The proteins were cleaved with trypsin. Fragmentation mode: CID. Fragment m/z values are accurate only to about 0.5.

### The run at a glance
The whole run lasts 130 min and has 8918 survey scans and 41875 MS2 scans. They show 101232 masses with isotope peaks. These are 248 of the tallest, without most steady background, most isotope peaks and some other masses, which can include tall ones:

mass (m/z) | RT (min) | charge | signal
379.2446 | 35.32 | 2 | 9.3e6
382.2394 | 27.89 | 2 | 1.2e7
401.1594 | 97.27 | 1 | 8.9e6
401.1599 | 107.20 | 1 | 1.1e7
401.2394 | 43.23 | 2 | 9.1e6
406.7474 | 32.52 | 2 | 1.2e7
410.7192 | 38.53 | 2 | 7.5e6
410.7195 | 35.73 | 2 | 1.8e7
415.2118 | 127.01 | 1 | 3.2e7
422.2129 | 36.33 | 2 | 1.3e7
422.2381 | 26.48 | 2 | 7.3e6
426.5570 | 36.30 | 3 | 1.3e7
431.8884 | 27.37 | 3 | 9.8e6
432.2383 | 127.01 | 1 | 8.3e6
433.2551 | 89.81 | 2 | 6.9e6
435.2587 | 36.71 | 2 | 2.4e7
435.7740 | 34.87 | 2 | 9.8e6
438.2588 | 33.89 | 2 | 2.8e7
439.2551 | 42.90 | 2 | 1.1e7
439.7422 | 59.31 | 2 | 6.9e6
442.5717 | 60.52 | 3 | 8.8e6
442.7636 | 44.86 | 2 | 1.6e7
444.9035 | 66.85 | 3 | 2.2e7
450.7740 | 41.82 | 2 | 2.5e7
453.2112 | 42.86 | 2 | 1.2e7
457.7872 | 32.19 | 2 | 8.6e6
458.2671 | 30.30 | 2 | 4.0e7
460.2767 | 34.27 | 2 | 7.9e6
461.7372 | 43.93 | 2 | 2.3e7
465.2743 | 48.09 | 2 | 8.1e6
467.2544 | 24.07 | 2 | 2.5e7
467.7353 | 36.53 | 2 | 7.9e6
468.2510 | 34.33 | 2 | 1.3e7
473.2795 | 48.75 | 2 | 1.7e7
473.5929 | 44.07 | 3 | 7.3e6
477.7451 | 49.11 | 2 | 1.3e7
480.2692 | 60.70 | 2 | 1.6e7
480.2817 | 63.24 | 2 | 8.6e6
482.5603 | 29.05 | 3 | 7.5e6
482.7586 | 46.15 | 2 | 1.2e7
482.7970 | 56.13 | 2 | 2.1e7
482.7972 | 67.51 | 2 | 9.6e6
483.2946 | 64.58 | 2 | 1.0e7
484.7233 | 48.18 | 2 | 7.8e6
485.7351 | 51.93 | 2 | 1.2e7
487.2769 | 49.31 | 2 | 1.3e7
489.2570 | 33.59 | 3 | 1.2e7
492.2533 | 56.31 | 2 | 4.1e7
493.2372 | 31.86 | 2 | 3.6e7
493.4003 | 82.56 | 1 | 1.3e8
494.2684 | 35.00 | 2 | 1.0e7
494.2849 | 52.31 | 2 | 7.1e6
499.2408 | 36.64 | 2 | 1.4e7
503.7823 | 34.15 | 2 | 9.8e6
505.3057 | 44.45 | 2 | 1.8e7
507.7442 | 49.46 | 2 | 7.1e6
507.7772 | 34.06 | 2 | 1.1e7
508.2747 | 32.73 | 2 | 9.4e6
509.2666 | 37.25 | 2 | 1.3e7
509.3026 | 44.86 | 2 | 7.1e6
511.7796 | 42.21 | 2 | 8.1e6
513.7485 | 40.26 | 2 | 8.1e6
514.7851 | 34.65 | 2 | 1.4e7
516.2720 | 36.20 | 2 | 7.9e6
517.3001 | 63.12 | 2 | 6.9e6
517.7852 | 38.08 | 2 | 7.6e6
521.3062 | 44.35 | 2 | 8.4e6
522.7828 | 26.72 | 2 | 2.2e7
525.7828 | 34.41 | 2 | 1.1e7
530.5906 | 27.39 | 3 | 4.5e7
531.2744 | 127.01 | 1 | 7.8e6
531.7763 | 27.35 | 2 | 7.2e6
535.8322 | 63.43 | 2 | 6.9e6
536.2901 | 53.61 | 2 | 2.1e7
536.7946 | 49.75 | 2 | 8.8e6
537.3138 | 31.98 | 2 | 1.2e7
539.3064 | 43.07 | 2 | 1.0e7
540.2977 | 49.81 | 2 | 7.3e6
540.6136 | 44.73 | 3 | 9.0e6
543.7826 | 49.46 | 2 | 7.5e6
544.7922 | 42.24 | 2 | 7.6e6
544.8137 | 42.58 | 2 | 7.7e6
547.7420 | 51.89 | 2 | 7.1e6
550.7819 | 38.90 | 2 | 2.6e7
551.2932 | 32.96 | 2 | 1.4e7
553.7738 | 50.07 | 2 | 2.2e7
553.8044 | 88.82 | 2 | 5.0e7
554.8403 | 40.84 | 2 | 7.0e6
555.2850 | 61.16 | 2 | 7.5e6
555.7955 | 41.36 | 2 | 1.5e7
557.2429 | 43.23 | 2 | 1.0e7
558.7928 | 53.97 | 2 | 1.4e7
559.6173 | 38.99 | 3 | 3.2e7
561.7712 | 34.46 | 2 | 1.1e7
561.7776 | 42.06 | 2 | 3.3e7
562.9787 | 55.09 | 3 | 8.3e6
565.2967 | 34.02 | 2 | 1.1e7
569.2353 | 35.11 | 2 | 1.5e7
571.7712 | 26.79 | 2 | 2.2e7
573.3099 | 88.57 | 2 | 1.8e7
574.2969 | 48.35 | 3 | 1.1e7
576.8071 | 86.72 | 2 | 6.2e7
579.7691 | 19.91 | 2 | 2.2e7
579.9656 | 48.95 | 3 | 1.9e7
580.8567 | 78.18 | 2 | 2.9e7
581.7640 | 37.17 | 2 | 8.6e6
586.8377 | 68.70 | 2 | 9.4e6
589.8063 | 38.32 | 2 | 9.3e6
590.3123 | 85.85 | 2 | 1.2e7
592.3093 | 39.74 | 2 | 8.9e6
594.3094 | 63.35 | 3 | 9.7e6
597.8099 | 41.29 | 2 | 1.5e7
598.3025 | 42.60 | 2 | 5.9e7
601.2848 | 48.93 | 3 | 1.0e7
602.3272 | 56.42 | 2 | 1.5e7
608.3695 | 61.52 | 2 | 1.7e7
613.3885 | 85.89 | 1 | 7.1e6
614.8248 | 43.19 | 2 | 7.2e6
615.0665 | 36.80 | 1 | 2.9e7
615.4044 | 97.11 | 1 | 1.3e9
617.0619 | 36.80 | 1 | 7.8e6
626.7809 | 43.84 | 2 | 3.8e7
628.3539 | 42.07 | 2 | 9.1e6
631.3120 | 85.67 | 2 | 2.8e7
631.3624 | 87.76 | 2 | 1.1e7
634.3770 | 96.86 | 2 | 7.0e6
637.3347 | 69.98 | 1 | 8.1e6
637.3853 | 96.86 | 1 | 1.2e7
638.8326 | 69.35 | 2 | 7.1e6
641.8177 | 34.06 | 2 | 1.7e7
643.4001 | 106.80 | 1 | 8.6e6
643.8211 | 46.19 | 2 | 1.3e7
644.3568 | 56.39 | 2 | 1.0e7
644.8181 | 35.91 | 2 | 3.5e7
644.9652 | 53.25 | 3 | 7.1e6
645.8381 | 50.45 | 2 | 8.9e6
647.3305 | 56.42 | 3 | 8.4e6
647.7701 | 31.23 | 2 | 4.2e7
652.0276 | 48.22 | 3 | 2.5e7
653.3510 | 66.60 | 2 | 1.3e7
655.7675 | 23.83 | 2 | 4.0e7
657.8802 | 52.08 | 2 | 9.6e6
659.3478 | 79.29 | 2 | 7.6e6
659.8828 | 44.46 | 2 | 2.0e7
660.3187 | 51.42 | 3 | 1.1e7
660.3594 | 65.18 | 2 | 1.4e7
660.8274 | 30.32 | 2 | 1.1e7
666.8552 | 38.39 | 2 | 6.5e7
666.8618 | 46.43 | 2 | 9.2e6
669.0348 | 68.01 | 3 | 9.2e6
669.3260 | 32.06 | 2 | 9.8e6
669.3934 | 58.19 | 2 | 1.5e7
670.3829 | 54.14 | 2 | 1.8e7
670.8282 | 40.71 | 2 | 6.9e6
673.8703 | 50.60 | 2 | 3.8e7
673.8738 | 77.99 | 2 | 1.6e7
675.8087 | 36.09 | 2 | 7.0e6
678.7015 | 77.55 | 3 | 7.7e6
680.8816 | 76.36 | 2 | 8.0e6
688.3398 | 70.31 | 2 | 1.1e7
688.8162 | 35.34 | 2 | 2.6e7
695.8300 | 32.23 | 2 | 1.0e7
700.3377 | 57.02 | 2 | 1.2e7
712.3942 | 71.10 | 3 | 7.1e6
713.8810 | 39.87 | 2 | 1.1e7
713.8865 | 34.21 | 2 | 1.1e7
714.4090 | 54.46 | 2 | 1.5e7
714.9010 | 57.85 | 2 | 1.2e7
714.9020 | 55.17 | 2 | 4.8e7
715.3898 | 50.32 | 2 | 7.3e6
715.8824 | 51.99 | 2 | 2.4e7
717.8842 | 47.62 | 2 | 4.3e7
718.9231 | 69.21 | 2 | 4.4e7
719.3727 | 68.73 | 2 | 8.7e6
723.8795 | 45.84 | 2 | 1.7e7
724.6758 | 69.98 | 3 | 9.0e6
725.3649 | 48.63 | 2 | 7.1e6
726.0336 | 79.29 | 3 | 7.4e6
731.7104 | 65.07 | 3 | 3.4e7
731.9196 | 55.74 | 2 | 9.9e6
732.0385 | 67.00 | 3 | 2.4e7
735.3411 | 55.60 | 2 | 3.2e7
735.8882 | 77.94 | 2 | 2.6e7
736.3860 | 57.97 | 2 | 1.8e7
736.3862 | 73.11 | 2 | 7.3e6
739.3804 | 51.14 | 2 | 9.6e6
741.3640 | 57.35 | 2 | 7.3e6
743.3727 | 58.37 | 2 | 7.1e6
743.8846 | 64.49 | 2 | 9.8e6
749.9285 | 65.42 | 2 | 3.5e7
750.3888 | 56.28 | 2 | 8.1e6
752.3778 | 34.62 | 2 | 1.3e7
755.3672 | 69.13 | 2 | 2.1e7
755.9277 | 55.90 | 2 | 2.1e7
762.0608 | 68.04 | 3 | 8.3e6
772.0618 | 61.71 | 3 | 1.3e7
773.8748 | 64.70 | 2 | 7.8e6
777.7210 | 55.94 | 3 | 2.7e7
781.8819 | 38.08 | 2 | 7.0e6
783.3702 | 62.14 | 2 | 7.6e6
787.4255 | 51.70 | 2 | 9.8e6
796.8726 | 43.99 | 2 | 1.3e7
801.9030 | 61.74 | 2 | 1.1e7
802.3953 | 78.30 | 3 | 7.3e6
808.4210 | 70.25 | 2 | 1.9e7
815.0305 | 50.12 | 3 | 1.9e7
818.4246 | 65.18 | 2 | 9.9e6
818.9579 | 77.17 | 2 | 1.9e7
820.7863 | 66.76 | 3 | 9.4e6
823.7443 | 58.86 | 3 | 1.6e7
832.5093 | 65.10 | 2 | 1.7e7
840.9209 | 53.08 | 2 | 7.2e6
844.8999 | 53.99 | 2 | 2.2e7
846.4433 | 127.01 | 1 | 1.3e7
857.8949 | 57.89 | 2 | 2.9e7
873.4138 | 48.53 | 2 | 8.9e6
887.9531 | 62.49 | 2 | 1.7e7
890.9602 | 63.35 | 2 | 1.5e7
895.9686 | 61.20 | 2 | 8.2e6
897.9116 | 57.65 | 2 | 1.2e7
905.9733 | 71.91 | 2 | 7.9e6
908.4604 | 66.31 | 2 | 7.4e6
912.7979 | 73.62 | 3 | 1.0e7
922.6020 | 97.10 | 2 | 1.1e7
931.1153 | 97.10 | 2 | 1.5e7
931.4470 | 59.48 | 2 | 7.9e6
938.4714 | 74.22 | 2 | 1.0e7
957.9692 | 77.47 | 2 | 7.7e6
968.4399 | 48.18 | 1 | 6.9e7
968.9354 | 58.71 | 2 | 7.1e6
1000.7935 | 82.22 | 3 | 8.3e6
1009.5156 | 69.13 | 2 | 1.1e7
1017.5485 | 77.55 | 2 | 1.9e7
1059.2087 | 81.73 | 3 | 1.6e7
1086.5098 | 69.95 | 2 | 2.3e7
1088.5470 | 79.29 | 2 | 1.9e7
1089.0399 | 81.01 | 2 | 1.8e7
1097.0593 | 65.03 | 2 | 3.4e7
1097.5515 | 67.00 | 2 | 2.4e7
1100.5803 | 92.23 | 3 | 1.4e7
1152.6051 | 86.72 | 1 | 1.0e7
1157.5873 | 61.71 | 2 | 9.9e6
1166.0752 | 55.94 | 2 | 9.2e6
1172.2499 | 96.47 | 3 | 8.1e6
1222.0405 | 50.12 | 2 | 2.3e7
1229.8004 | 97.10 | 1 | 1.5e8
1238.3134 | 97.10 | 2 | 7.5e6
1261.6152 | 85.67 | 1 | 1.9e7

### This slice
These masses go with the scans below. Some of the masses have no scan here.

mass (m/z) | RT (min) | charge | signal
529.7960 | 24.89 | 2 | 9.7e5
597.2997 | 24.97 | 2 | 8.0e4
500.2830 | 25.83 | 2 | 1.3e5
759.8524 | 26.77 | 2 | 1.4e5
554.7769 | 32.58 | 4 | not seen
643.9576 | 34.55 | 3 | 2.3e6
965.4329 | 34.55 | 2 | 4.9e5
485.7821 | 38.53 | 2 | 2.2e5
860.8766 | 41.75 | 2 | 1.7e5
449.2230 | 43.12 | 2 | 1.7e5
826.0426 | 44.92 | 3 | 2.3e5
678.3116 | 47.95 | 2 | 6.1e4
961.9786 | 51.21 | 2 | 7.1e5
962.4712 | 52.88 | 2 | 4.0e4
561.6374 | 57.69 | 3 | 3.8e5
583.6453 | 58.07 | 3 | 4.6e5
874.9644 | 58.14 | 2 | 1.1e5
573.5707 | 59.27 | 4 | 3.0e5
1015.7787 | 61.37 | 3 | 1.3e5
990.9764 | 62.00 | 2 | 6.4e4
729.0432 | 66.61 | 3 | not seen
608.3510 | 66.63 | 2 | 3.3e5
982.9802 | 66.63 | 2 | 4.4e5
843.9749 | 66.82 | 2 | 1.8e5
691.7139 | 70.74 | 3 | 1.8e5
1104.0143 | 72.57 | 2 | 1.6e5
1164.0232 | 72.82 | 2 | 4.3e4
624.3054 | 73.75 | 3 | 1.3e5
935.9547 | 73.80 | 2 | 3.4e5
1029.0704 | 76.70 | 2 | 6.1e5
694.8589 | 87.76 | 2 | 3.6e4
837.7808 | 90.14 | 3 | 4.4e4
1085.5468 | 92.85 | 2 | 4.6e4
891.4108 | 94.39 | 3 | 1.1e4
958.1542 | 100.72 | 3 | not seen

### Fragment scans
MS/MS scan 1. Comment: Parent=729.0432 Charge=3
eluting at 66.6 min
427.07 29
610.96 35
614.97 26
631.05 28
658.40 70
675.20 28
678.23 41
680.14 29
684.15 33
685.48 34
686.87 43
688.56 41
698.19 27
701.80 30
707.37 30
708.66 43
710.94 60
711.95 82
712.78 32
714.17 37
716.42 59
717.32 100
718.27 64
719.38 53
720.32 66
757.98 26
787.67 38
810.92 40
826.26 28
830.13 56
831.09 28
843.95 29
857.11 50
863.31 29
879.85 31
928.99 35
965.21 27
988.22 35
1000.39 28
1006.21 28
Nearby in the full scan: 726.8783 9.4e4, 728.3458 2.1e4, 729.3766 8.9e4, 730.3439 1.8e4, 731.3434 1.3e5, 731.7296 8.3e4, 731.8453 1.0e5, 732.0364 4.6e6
Peptide call: GQAAVALTTGEAADVVNEELAR, probability 90%
Peaks accounted for:
427.07: b5
610.96: b7
658.40: y12(2+)
678.23: b15(2+)
686.87: y13(2+)
711.95: b8
712.78: b8 iso1
787.67: y15(2+)
830.13: y7
831.09: y7 iso1
843.95: y16(2+)
879.85: y17(2+)
965.21: y19(2+)
1000.39: y20(2+)
1006.21: b21(2+)

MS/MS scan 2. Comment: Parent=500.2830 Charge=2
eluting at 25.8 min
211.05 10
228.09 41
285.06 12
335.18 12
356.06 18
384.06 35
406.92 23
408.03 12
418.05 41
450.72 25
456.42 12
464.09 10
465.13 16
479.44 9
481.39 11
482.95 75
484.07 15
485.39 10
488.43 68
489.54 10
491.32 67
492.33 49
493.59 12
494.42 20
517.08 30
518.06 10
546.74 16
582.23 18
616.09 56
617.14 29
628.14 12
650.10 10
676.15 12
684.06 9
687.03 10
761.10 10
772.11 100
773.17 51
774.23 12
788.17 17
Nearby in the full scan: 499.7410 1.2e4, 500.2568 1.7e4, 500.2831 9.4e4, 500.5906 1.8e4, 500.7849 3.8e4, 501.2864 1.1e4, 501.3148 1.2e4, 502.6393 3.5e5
Peptide call: VQGVVVGADR, probability 99%
Peaks accounted for:
211.05: b2-17
228.09: b2
285.06: b3
356.06: a4
384.06: b4
418.05: y4
450.72: y9(2+)
465.13: b5-18
482.95: b5
484.07: b5 iso1
491.32: precursor-18(2+)
517.08: y5
518.06: y5 iso1
582.23: b6
616.09: y6
617.14: y6 iso1
772.11: y8
773.17: y8 iso1

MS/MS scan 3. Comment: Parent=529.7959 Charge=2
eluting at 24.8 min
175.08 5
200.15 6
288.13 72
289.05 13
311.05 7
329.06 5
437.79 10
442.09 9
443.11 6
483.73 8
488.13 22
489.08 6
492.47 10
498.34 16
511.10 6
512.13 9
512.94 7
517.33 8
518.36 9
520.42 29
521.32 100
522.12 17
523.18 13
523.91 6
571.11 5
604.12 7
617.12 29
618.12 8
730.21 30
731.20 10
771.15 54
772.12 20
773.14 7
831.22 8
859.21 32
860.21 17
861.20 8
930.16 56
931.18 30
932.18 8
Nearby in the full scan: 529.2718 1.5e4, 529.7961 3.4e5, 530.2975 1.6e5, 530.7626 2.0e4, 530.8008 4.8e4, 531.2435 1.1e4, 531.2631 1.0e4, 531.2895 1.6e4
Peptide call: KAEIEAELR, probability 99%
Peaks accounted for:
175.08: y1
200.15: b2
288.13: y2
311.05: b3-18
329.06: b3
442.09: b4
488.13: y4
489.08: y4 iso1
520.42: precursor-18(2+)
571.11: b5
617.12: y5
618.12: y5 iso1
730.21: y6
731.20: y6 iso1
771.15: b7
772.12: b7 iso1
859.21: y7
860.21: y7 iso1
930.16: y8
931.18: y8 iso1

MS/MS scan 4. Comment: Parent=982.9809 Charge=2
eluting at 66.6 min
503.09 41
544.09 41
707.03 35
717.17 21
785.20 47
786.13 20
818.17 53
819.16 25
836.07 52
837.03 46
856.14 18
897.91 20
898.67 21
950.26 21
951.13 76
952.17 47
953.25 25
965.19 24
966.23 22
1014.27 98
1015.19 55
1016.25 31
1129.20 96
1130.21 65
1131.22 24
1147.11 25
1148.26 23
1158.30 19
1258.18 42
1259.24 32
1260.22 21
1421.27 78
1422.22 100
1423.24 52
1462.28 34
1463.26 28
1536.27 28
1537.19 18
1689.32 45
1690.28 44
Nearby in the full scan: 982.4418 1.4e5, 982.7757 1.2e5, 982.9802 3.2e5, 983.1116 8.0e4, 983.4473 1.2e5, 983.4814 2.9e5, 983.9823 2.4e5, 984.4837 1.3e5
Peptide call: GIEMIYEDPVTDVNIEK, probability 99%
Peaks accounted for:
503.09: y4
544.09: b5
707.03: b6
717.17: y6
818.17: y7
819.16: y7 iso1
836.07: b7
897.91: y15(2+)
951.13: b8
952.17: b8 iso1
1014.27: y9
1015.19: y9 iso1
1129.20: y10
1130.21: y10 iso1
1147.11: b10
1258.18: y11
1259.24: y11 iso1
1421.27: y12
1462.28: b13
1463.26: b13 iso1
1689.32: b15
1690.28: b15 iso1

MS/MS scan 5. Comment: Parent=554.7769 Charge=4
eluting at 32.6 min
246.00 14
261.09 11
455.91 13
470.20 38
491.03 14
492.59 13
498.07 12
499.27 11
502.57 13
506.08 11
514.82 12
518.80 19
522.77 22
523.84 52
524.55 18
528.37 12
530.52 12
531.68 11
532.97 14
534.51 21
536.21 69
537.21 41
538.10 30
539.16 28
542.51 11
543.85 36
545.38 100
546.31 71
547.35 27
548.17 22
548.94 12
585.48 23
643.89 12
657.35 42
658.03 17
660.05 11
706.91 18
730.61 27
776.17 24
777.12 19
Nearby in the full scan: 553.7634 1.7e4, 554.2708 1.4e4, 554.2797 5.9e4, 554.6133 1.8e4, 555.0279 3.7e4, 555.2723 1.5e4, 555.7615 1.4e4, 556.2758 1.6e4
Peptide call: no reliable match

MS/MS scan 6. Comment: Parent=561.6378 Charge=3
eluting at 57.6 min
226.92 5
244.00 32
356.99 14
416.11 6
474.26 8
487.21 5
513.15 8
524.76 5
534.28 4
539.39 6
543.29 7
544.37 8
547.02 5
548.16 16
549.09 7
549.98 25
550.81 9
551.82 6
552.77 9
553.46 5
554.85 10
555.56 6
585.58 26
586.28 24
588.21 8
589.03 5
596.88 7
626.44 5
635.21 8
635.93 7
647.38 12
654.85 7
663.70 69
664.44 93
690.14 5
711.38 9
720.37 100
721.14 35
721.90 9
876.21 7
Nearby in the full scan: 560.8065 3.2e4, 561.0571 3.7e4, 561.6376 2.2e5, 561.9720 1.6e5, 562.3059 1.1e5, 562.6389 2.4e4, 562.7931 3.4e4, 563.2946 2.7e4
Peptide call: DQIGVANHLFTAIQR, probability 99%
Peaks accounted for:
226.92: b2-17
244.00: b2
356.99: b3
416.11: y3
487.21: y4
513.15: b5
548.16: b10(2+)
549.98: y9(2+)
585.58: y10(2+)
588.21: y5
635.21: y11(2+)
654.85: y12-18(2+)
663.70: y12(2+)
711.38: y13-18(2+)
720.37: y13(2+)

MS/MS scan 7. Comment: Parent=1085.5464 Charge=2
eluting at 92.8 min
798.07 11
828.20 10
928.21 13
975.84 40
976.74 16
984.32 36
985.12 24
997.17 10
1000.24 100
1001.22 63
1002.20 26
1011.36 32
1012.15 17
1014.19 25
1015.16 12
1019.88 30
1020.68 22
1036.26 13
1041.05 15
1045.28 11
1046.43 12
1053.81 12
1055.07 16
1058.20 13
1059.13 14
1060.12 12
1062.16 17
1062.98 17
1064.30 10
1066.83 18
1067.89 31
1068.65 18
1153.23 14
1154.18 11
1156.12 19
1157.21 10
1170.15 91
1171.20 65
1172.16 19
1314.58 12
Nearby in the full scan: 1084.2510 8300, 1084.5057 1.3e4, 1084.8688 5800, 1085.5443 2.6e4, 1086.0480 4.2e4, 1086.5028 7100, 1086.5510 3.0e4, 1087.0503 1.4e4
Peptide call: DKEDILNWGVPNNIDMIAL, probability 70%
Peaks accounted for:
828.20: b7
984.32: b17(2+)
997.17: b8-17
1000.24: y9
1001.22: y9 iso1
1014.19: b8
1015.16: b8 iso1
1019.88: b18(2+)
1153.23: b10-17
1154.18: b10-17 iso1
1156.12: y11
1157.21: y11 iso1
1170.15: b10
1171.20: b10 iso1

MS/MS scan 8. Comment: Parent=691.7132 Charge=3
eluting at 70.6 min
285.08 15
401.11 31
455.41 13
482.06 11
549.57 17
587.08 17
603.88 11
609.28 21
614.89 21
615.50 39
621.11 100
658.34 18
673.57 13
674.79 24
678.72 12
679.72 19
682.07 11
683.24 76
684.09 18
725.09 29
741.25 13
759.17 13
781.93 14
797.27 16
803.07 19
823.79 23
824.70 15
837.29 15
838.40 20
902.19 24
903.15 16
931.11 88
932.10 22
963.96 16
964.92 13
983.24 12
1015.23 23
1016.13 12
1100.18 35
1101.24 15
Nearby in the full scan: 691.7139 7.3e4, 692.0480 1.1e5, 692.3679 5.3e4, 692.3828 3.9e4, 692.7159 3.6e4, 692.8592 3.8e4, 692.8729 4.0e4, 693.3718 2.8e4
Peptide call: VIPGLLGGSADLASSNM(+15.99)TLLK, probability 65% or VLPGLLGGSADLASSNM(+15.99)TLLK, probability 25%
Peaks accounted for, taking the likeliest candidate:
455.41: y8(2+)
621.11: y5
741.25: y15(2+)
797.27: y16(2+)
931.11: y19(2+)
963.96: b20(2+)

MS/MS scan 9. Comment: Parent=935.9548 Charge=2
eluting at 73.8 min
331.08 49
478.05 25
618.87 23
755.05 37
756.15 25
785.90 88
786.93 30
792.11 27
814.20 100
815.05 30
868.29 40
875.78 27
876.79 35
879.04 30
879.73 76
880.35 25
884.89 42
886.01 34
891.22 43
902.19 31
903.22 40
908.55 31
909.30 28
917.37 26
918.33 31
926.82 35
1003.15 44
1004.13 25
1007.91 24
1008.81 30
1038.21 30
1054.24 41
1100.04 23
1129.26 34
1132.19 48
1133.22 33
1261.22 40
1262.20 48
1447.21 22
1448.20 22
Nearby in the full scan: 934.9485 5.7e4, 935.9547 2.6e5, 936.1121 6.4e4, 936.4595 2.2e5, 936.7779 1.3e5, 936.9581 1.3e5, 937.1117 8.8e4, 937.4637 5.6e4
Peptide call: IPVNWEETFYNFPSK, probability 99%
Peaks accounted for:
331.08: y3
478.05: y4
755.05: y6
868.29: b7
879.04: y14(2+)
902.19: y7
926.82: precursor-18(2+)
1003.15: y8
1004.13: y8 iso1
1132.19: y9
1133.22: y9 iso1
1261.22: y10
1447.21: y11
1448.20: y11 iso1

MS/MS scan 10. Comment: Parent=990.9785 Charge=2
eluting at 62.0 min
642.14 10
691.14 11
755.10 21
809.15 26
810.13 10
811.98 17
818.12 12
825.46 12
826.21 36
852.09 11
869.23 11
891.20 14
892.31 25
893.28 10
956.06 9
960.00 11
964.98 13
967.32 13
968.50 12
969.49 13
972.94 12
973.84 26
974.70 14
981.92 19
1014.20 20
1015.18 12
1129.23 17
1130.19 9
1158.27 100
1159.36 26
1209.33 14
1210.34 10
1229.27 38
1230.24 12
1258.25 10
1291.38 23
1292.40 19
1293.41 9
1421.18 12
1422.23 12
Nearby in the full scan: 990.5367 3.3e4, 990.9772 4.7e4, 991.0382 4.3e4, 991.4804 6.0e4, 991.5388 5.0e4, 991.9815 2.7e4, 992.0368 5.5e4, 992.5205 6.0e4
Relative to scan 4, the neutral mass is about 16.00 Da heavier. Recurring here: scan 4's y7, y9, y10, y11 and y12. Shifted by that mass: that scan's b7 to 852.09, b8 to 967.32.
Peptide call: GIEM(+15.99)IYEDPVTDVNIEK, probability 90%
Peaks accounted for:
818.12: y7
852.09: b7
967.32: b8
981.92: precursor-18(2+)
1014.20: y9
1015.18: y9 iso1
1129.23: y10
1130.19: y10 iso1
1258.25: y11
1421.18: y12
1422.23: y12 iso1

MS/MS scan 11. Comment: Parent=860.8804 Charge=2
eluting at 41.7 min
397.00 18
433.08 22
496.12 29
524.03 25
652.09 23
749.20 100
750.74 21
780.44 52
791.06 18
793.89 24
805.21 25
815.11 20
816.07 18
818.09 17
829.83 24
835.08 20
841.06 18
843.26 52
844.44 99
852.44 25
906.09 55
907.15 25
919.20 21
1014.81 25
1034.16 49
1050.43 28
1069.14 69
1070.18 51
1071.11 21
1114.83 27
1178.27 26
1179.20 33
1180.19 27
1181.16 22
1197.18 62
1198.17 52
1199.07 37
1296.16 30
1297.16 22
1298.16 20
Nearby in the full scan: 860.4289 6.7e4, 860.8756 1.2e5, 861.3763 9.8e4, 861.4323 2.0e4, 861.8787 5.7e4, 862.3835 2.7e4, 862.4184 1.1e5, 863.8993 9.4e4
Peptide call: GYGFVQYDNDESAQK, probability 99%
Peaks accounted for:
397.00: a4
433.08: y4
496.12: a5
524.03: b5
652.09: b6
750.74: y13(2+)
791.06: y7
815.11: b7
852.44: precursor-17(2+)
906.09: y8
907.15: y8 iso1
1069.14: y9
1070.18: y9 iso1
1197.18: y10
1198.17: y10 iso1
1296.16: y11
1297.16: y11 iso1

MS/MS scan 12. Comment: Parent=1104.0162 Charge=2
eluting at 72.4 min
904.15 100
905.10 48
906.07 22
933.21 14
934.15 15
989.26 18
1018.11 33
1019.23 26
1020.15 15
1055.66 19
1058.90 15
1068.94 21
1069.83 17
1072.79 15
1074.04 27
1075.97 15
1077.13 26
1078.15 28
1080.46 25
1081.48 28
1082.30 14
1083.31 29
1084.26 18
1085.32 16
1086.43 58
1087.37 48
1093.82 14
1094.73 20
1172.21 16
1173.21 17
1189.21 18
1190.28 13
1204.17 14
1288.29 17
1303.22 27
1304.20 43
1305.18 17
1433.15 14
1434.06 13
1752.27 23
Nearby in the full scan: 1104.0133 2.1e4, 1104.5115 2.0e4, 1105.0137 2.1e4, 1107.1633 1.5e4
Peptide call: SAALIGDFNNWNPDADVMTR, probability 90%
Peaks accounted for:
904.15: y8
905.10: y8 iso1
989.26: y17(2+)
1018.11: y9
1019.23: y9 iso1
1094.73: precursor-18(2+)
1172.21: b11-17
1189.21: b11
1190.28: b11 iso1
1204.17: y10
1303.22: b12

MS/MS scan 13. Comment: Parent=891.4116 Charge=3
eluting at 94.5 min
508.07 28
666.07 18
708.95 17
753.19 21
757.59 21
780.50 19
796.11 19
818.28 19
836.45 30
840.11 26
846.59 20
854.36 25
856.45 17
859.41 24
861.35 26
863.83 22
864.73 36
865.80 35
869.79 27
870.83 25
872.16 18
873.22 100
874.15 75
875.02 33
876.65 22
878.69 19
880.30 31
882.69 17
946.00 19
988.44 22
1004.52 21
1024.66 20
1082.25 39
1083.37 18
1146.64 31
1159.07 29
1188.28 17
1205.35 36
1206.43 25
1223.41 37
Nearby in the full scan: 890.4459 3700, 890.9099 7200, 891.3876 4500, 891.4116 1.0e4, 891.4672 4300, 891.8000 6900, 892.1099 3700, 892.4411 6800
Peptide call: not identified

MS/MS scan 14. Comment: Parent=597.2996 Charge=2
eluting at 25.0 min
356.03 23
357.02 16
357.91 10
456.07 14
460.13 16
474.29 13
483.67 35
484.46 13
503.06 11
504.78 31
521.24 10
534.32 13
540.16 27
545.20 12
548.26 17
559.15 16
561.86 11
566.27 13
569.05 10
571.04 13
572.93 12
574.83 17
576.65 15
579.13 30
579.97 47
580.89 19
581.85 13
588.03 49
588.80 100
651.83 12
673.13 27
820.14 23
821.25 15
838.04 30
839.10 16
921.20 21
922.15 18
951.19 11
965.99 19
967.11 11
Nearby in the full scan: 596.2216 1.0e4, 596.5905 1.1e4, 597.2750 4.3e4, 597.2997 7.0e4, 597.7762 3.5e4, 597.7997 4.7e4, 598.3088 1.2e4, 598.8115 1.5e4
Peptide call: GSGATFNVQQGK, probability 99%
Peaks accounted for:
356.03: b5-18
460.13: y4
503.06: b6-18
559.15: y5
588.03: precursor-18(2+)
673.13: y6
820.14: y7
821.25: y7 iso1
921.20: y8

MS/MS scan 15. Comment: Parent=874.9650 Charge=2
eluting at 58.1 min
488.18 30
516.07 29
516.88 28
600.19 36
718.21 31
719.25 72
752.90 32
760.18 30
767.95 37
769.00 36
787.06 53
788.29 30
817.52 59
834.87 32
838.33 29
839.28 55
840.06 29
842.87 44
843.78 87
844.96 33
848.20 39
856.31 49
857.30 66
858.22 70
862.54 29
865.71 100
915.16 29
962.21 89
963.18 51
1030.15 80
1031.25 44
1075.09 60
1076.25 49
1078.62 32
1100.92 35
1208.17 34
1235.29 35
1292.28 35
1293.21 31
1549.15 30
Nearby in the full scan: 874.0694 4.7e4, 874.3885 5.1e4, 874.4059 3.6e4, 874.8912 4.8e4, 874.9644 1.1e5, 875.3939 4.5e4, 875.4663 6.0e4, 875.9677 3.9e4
Peptide call: SKIESELSGVC(+57.02)ASILR, probability 90%
Peaks accounted for:
488.18: y4
516.07: b10(2+)
719.25: y6
787.06: b7
865.71: precursor-18(2+)
962.21: y9
963.18: y9 iso1
1030.15: b10
1031.25: b10 iso1

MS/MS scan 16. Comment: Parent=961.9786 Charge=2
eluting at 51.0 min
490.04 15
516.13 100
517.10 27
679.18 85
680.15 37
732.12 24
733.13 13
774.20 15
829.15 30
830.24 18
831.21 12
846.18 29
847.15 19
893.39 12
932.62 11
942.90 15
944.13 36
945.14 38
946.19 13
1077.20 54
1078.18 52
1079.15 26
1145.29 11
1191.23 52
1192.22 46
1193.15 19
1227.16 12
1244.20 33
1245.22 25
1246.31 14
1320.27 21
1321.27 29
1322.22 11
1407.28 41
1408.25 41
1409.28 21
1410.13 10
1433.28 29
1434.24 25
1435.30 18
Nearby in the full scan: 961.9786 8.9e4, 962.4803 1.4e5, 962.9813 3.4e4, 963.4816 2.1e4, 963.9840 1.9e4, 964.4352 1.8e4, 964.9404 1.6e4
Peptide call: VYGAVLENPSDVYPNASK, probability 99%
Peaks accounted for:
490.04: b5
516.13: y5
517.10: y5 iso1
679.18: y6
680.15: y6 iso1
732.12: b7
733.13: b7 iso1
829.15: b8-17
830.24: b8-17 iso1
846.18: b8
847.15: b8 iso1
893.39: y8
1077.20: y10
1145.29: b11
1191.23: y11
1192.22: y11 iso1
1227.16: b12-17
1244.20: b12
1245.22: b12 iso1
1320.27: y12
1407.28: b13
1408.25: b13 iso1
1433.28: y13
1434.24: y13 iso1

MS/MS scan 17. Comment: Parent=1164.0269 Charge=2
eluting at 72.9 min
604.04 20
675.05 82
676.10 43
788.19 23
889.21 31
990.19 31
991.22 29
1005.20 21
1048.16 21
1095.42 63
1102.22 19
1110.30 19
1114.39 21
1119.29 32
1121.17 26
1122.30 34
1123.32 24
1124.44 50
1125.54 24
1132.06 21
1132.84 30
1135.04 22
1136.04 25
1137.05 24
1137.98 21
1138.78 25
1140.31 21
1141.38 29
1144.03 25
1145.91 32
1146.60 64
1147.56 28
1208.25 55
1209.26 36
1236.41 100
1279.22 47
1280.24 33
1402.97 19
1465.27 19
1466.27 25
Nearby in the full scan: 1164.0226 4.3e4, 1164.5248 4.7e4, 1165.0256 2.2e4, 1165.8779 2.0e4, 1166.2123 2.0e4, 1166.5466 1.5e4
Peptide call: TTDDINDSWASMTTIADLNDK, probability 99%
Peaks accounted for:
604.04: y5
675.05: y6
676.10: y6 iso1
788.19: y7
889.21: y8
990.19: y9
1005.20: y18(2+)
1048.16: b9
1102.22: b10-17
1119.29: b10
1121.17: y10
1208.25: y11
1209.26: y11 iso1
1279.22: y12
1280.24: y12 iso1
1465.27: y13

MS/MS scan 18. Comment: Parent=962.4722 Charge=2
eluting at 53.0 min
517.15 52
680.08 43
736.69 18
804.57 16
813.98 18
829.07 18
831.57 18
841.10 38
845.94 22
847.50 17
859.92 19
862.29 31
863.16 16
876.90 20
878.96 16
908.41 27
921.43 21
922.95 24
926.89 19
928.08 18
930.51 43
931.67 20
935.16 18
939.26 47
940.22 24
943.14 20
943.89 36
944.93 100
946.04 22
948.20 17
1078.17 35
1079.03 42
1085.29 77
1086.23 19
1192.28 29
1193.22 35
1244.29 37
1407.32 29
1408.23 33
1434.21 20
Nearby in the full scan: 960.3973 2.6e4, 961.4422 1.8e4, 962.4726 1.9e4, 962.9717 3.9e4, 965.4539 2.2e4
Compared with scan 16, this peptide measures about 0.99 Da heavier. Shared peaks include scan 16's b8, b12 and b13.
Peptide call: VYGAVLENPSDVYPN(+0.98)ASK, probability 55%
Peaks accounted for:
517.15: y5
680.08: y6
829.07: b8-17
831.57: y16(2+)
845.94: b8
943.14: b9
1078.17: y10
1192.28: y11
1244.29: b12
1407.32: b13
1434.21: y13

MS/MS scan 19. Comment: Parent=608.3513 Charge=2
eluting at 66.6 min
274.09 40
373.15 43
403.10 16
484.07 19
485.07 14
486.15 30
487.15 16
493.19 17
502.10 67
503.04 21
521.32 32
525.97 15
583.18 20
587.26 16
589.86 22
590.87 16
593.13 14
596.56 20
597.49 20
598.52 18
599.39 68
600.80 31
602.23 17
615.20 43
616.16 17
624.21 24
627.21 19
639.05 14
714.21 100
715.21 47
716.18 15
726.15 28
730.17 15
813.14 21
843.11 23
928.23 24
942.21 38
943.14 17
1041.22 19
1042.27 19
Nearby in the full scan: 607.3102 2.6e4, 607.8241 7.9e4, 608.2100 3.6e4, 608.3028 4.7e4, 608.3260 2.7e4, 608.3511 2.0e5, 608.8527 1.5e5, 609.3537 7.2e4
Peptide call: SSLDVVELVVR, probability 99%
Peaks accounted for:
274.09: y2
373.15: y3
403.10: b4
484.07: b5-18
486.15: y4
502.10: b5
503.04: b5 iso1
521.32: y9(2+)
583.18: b6-18
599.39: precursor-18(2+)
615.20: y5
616.16: y5 iso1
714.21: y6
715.21: y6 iso1
730.17: b7
813.14: y7
843.11: b8
928.23: y8
942.21: b9
943.14: b9 iso1
1041.22: b10 or y9

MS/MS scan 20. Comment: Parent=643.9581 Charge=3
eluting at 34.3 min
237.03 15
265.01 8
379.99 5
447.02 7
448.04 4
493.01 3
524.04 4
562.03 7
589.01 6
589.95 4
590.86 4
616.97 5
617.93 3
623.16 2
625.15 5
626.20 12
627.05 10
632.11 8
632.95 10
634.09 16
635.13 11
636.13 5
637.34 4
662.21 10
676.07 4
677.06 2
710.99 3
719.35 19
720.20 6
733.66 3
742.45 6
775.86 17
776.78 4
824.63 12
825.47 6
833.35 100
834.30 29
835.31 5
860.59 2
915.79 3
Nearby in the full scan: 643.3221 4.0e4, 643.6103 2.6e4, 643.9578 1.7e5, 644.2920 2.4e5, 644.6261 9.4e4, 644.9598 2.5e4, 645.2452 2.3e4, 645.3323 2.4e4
Peptide call: TYDLNFKEENNDGSQR, probability 99%
Peaks accounted for:
237.03: a2
265.01: b2
379.99: b3
447.02: y4
493.01: b4
562.03: y5
662.21: y11(2+)
676.07: y6
677.06: y6 iso1
719.35: y12(2+)
742.45: b12(2+)
775.86: y13(2+)
824.63: y14-18(2+) or y14-17(2+)
833.35: y14(2+)

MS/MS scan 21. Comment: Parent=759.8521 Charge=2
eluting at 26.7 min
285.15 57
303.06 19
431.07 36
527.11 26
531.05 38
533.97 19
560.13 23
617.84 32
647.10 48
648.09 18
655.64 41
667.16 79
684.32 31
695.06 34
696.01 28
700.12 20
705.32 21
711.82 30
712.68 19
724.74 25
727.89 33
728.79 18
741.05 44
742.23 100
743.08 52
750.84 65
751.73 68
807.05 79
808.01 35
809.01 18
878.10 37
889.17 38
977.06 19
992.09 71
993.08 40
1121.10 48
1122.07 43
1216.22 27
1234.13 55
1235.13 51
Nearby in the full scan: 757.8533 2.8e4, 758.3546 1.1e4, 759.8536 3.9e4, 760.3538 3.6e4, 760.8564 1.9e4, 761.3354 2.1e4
Peptide call: NAVLENAC(+57.02)SEQGAR, probability 99%
Peaks accounted for:
303.06: y3
431.07: y4
527.11: b5
560.13: y5
617.84: y11(2+)
647.10: y6
648.09: y6 iso1
667.16: y12(2+)
750.84: precursor-18(2+)
807.05: y7
808.01: y7 iso1
878.10: y8
992.09: y9
993.08: y9 iso1
1121.10: y10
1216.22: b11
1234.13: y11
1235.13: y11 iso1

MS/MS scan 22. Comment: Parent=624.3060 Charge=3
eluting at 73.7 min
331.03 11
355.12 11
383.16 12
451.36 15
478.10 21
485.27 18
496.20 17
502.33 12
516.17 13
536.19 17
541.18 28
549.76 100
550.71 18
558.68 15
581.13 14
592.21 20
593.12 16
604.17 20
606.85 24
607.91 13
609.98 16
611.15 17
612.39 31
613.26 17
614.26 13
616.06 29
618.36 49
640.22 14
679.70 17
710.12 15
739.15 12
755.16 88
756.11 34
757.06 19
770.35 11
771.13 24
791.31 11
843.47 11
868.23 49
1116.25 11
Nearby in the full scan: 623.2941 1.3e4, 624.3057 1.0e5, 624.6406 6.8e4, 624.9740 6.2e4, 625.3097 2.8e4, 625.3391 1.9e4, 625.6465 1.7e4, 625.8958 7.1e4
Same neutral mass as scan 9, at another charge and at about the same time. The peaks in common include that scan's b7, y3, y4 and y6.
Peptide call: IPVNWEETFYNFPSK, probability 99%
Peaks accounted for:
331.03: y3
478.10: y4
485.27: b8(2+)
502.33: y8(2+)
549.76: b9-18(2+)
558.68: b9(2+)
592.21: y5 or b5-18
618.36: precursor-18(3+)
640.22: b10(2+)
739.15: b6
755.16: y6
756.11: y6 iso1
868.23: b7
1116.25: b9

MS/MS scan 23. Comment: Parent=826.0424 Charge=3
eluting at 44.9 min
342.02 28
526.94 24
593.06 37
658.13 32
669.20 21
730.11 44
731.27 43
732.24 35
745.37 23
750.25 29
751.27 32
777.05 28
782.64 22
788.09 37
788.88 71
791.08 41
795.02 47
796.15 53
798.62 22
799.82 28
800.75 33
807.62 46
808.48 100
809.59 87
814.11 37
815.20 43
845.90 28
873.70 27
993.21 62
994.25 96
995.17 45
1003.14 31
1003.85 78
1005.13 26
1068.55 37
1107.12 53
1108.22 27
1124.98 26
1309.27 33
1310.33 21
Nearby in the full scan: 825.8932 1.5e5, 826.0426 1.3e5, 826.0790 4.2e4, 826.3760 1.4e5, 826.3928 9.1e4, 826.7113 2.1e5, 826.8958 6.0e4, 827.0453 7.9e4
Peptide call: (+42.01)-ANNEGEETKNEVNQFHSSFPR, probability 99%
Peaks accounted for:
342.02: b3
593.06: y5
800.75: b14(2+)
845.90: y14(2+)
873.70: b15(2+)
1003.85: y17(2+)
1124.98: y19(2+)

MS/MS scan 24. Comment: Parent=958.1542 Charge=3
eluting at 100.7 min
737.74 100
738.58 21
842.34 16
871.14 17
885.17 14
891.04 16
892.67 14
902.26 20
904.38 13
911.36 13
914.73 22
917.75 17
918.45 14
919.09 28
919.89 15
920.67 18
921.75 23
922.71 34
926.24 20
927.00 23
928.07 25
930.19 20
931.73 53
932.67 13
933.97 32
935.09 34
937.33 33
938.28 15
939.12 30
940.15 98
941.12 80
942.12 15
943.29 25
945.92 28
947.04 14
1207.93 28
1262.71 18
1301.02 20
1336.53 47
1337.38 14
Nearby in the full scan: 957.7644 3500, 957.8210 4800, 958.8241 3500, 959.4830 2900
Peptide call: not identified

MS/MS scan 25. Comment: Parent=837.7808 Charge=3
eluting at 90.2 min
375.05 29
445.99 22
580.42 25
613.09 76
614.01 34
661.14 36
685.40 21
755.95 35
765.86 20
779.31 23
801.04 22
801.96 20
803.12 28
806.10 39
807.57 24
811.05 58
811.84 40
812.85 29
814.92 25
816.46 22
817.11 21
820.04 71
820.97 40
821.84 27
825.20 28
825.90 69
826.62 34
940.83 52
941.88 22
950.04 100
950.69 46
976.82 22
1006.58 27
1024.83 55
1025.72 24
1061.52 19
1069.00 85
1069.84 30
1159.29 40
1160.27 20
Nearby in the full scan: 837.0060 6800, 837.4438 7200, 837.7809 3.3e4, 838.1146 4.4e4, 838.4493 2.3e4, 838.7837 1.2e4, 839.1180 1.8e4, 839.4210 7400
Peptide call: LEQELPWNLGATPAAFLTLANNK, probability 60%
Peaks accounted for:
375.05: y3
445.99: y4
580.42: y11(2+)
613.09: b5
614.01: b5 iso1
950.04: y18(2+)
976.82: b18(2+)
1006.58: y19(2+)
1069.00: b20(2+)
1159.29: y11
1160.27: y11 iso1

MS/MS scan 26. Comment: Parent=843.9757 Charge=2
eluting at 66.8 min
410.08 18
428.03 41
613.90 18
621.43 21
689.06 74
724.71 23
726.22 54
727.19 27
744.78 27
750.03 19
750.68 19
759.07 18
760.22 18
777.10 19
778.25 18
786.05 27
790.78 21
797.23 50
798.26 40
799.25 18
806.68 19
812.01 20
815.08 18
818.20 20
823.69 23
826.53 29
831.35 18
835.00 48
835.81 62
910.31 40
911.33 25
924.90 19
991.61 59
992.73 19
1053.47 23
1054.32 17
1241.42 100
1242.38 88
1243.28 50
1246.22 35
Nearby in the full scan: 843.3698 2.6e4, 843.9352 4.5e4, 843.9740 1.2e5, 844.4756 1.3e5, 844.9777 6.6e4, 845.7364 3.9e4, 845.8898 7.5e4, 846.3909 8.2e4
Peptide call: STVGTPAYIAPEVLLR, probability 90%
Peaks accounted for:
428.03: b5-18
613.90: b7
621.43: y11(2+)
726.22: y6
727.19: y6 iso1
750.03: y14(2+)
759.07: b8-18
777.10: b8
797.23: y7
835.00: precursor-18(2+)
835.81: precursor-17(2+)
910.31: y8
911.33: y8 iso1
1241.42: y11
1242.38: y11 iso1

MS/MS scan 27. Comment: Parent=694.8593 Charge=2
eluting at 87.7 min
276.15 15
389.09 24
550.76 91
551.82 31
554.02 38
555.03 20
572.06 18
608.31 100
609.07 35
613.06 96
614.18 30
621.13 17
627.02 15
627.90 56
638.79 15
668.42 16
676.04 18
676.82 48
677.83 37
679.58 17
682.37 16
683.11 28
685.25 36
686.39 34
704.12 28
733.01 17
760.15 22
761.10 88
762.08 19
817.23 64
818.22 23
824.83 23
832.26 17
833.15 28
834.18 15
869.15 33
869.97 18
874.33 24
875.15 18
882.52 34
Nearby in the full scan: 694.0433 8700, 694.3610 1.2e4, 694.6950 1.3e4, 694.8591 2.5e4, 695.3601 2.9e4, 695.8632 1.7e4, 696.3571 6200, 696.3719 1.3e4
Peptide call: (+42.01)-MDPSVLDSIITR, probability 95%
Peaks accounted for:
276.15: y2
389.09: y3
550.76: y10(2+)
554.02: b5-18
572.06: b5
608.31: y11(2+)
685.25: b6
704.12: y6
817.23: y7
818.22: y7 iso1

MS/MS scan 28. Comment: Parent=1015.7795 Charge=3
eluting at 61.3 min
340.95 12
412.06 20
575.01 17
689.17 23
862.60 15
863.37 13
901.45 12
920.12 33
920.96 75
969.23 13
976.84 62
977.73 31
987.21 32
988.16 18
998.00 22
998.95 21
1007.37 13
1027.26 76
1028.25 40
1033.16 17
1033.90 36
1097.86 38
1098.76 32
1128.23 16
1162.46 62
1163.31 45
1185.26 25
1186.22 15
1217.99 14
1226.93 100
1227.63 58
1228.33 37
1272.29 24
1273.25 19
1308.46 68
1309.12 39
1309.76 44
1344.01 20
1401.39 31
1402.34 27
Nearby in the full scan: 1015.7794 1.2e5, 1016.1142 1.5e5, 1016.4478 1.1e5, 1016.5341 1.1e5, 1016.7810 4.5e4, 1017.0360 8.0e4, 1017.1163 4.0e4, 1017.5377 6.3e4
Peptide call: ENDAYEEELLDYEEEEEKVPDSAATK, probability 90%
Peaks accounted for:
412.06: b4-18
689.17: y7
920.12: y16(2+)
976.84: y17(2+)
1033.90: y18(2+)
1097.86: y19(2+)
1162.46: y20(2+)
1226.93: y21(2+)
1308.46: y22(2+)
1344.01: y23(2+)
1401.39: y24(2+)

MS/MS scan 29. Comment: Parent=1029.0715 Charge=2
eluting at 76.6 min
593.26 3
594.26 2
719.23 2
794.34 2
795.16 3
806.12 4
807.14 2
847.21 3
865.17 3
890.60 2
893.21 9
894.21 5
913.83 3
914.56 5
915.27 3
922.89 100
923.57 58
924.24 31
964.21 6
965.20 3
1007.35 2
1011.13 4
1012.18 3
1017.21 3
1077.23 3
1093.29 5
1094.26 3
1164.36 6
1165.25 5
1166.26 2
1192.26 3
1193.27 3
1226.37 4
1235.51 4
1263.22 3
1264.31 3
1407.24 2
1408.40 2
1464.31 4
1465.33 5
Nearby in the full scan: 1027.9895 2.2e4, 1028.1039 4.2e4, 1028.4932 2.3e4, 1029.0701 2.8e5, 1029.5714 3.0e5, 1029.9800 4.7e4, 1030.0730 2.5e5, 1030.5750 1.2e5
Peptide call: VIPGLLGGSADLASSNMTLLK, probability 70% or VLPGLLGGSADLASSNMTLLK, probability 25%
Peaks accounted for, taking the likeliest candidate:
719.23: y6
806.12: y7
807.14: y7 iso1
847.21: b10-18
865.17: b10
893.21: y8
894.21: y8 iso1
922.89: y19(2+)
964.21: y9
965.20: y9 iso1
1077.23: y10
1093.29: b12
1094.26: b12 iso1
1164.36: b13
1165.25: b13 iso1
1192.26: y11
1193.27: y11 iso1

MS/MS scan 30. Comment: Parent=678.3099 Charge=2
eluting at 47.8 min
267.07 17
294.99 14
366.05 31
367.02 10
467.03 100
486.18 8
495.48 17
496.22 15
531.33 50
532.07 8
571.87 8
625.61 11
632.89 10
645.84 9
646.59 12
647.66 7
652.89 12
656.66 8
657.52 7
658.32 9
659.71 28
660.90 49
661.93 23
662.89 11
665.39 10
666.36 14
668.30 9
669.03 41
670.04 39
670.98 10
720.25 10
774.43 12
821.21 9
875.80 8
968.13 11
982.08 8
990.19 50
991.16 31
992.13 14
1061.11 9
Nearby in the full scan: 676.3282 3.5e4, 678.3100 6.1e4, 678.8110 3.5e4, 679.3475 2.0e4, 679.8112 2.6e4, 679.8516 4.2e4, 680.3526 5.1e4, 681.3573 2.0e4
Peptide call: unknown

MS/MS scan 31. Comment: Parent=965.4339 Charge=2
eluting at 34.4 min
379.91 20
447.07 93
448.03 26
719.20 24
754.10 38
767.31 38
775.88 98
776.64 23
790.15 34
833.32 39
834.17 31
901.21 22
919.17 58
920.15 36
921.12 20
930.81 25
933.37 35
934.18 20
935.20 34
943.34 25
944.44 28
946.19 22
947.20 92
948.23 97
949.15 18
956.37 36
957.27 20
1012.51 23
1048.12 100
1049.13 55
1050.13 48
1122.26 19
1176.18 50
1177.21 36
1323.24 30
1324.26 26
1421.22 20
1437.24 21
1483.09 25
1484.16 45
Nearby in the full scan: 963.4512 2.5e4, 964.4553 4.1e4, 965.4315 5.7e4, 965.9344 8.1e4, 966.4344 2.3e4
The same neutral mass as scan 20, in a different charge state and at about the same time. Recurring here: that scan's b3, y4, y12(2+), y13(2+) and y14(2+).
Peptide call: TYDLNFKEENNDGSQR, probability 99%
Peaks accounted for:
379.91: b3
447.07: y4
448.03: y4 iso1
719.20: y12(2+)
754.10: b6
775.88: y13(2+)
790.15: y7
833.32: y14(2+)
901.21: y8-18
919.17: y8
920.15: y8 iso1
956.37: precursor-18(2+)
1048.12: y9
1049.13: y9 iso1
1122.26: b9-18
1176.18: y10
1177.21: y10 iso1
1323.24: y11
1324.26: y11 iso1
1437.24: y12

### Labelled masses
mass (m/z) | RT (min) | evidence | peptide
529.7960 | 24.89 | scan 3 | KAEIEAELR
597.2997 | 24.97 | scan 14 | GSGATFNVQQGK
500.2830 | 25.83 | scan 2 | VQGVVVGADR
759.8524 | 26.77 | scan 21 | NAVLENAC(+57.02)SEQGAR
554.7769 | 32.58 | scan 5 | unknown
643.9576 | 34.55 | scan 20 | TYDLNFKEENNDGSQR
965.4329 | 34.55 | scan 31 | TYDLNFKEENNDGSQR
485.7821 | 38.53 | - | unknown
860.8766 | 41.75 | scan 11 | GYGFVQYDNDESAQK
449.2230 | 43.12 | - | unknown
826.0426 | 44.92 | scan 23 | (+42.01)-ANNEGEETKNEVNQFHSSFPR
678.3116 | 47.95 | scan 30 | unknown
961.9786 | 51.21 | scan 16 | VYGAVLENPSDVYPNASK
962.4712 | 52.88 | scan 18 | VYGAVLENPSDVYPN(+0.98)ASK (uncertain)
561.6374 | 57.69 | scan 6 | DQIGVANHLFTAIQR
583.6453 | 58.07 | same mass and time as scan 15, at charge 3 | SKIESELSGVC(+57.02)ASILR
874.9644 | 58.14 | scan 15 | SKIESELSGVC(+57.02)ASILR
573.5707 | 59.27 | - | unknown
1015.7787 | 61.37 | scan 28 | ENDAYEEELLDYEEEEEKVPDSAATK
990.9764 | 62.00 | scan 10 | GIEM(+15.99)IYEDPVTDVNIEK
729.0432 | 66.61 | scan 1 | GQAAVALTTGEAADVVNEELAR
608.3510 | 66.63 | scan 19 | SSLDVVELVVR
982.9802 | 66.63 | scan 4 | GIEMIYEDPVTDVNIEK
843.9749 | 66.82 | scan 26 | STVGTPAYIAPEVLLR
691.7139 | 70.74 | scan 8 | VIPGLLGGSADLASSNM(+15.99)TLLK (I or L uncertain)
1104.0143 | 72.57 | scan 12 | SAALIGDFNNWNPDADVMTR
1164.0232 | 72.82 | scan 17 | TTDDINDSWASMTTIADLNDK
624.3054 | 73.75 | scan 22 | IPVNWEETFYNFPSK
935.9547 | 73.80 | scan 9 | IPVNWEETFYNFPSK
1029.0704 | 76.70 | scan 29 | VIPGLLGGSADLASSNMTLLK (I or L uncertain)
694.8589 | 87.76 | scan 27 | (+42.01)-MDPSVLDSIITR
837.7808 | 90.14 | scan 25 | LEQELPWNLGATPAAFLTLANNK (uncertain)
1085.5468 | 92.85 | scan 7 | DKEDILNWGVPNNIDMIAL (uncertain)
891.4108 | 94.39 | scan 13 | unknown
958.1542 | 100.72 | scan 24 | unknown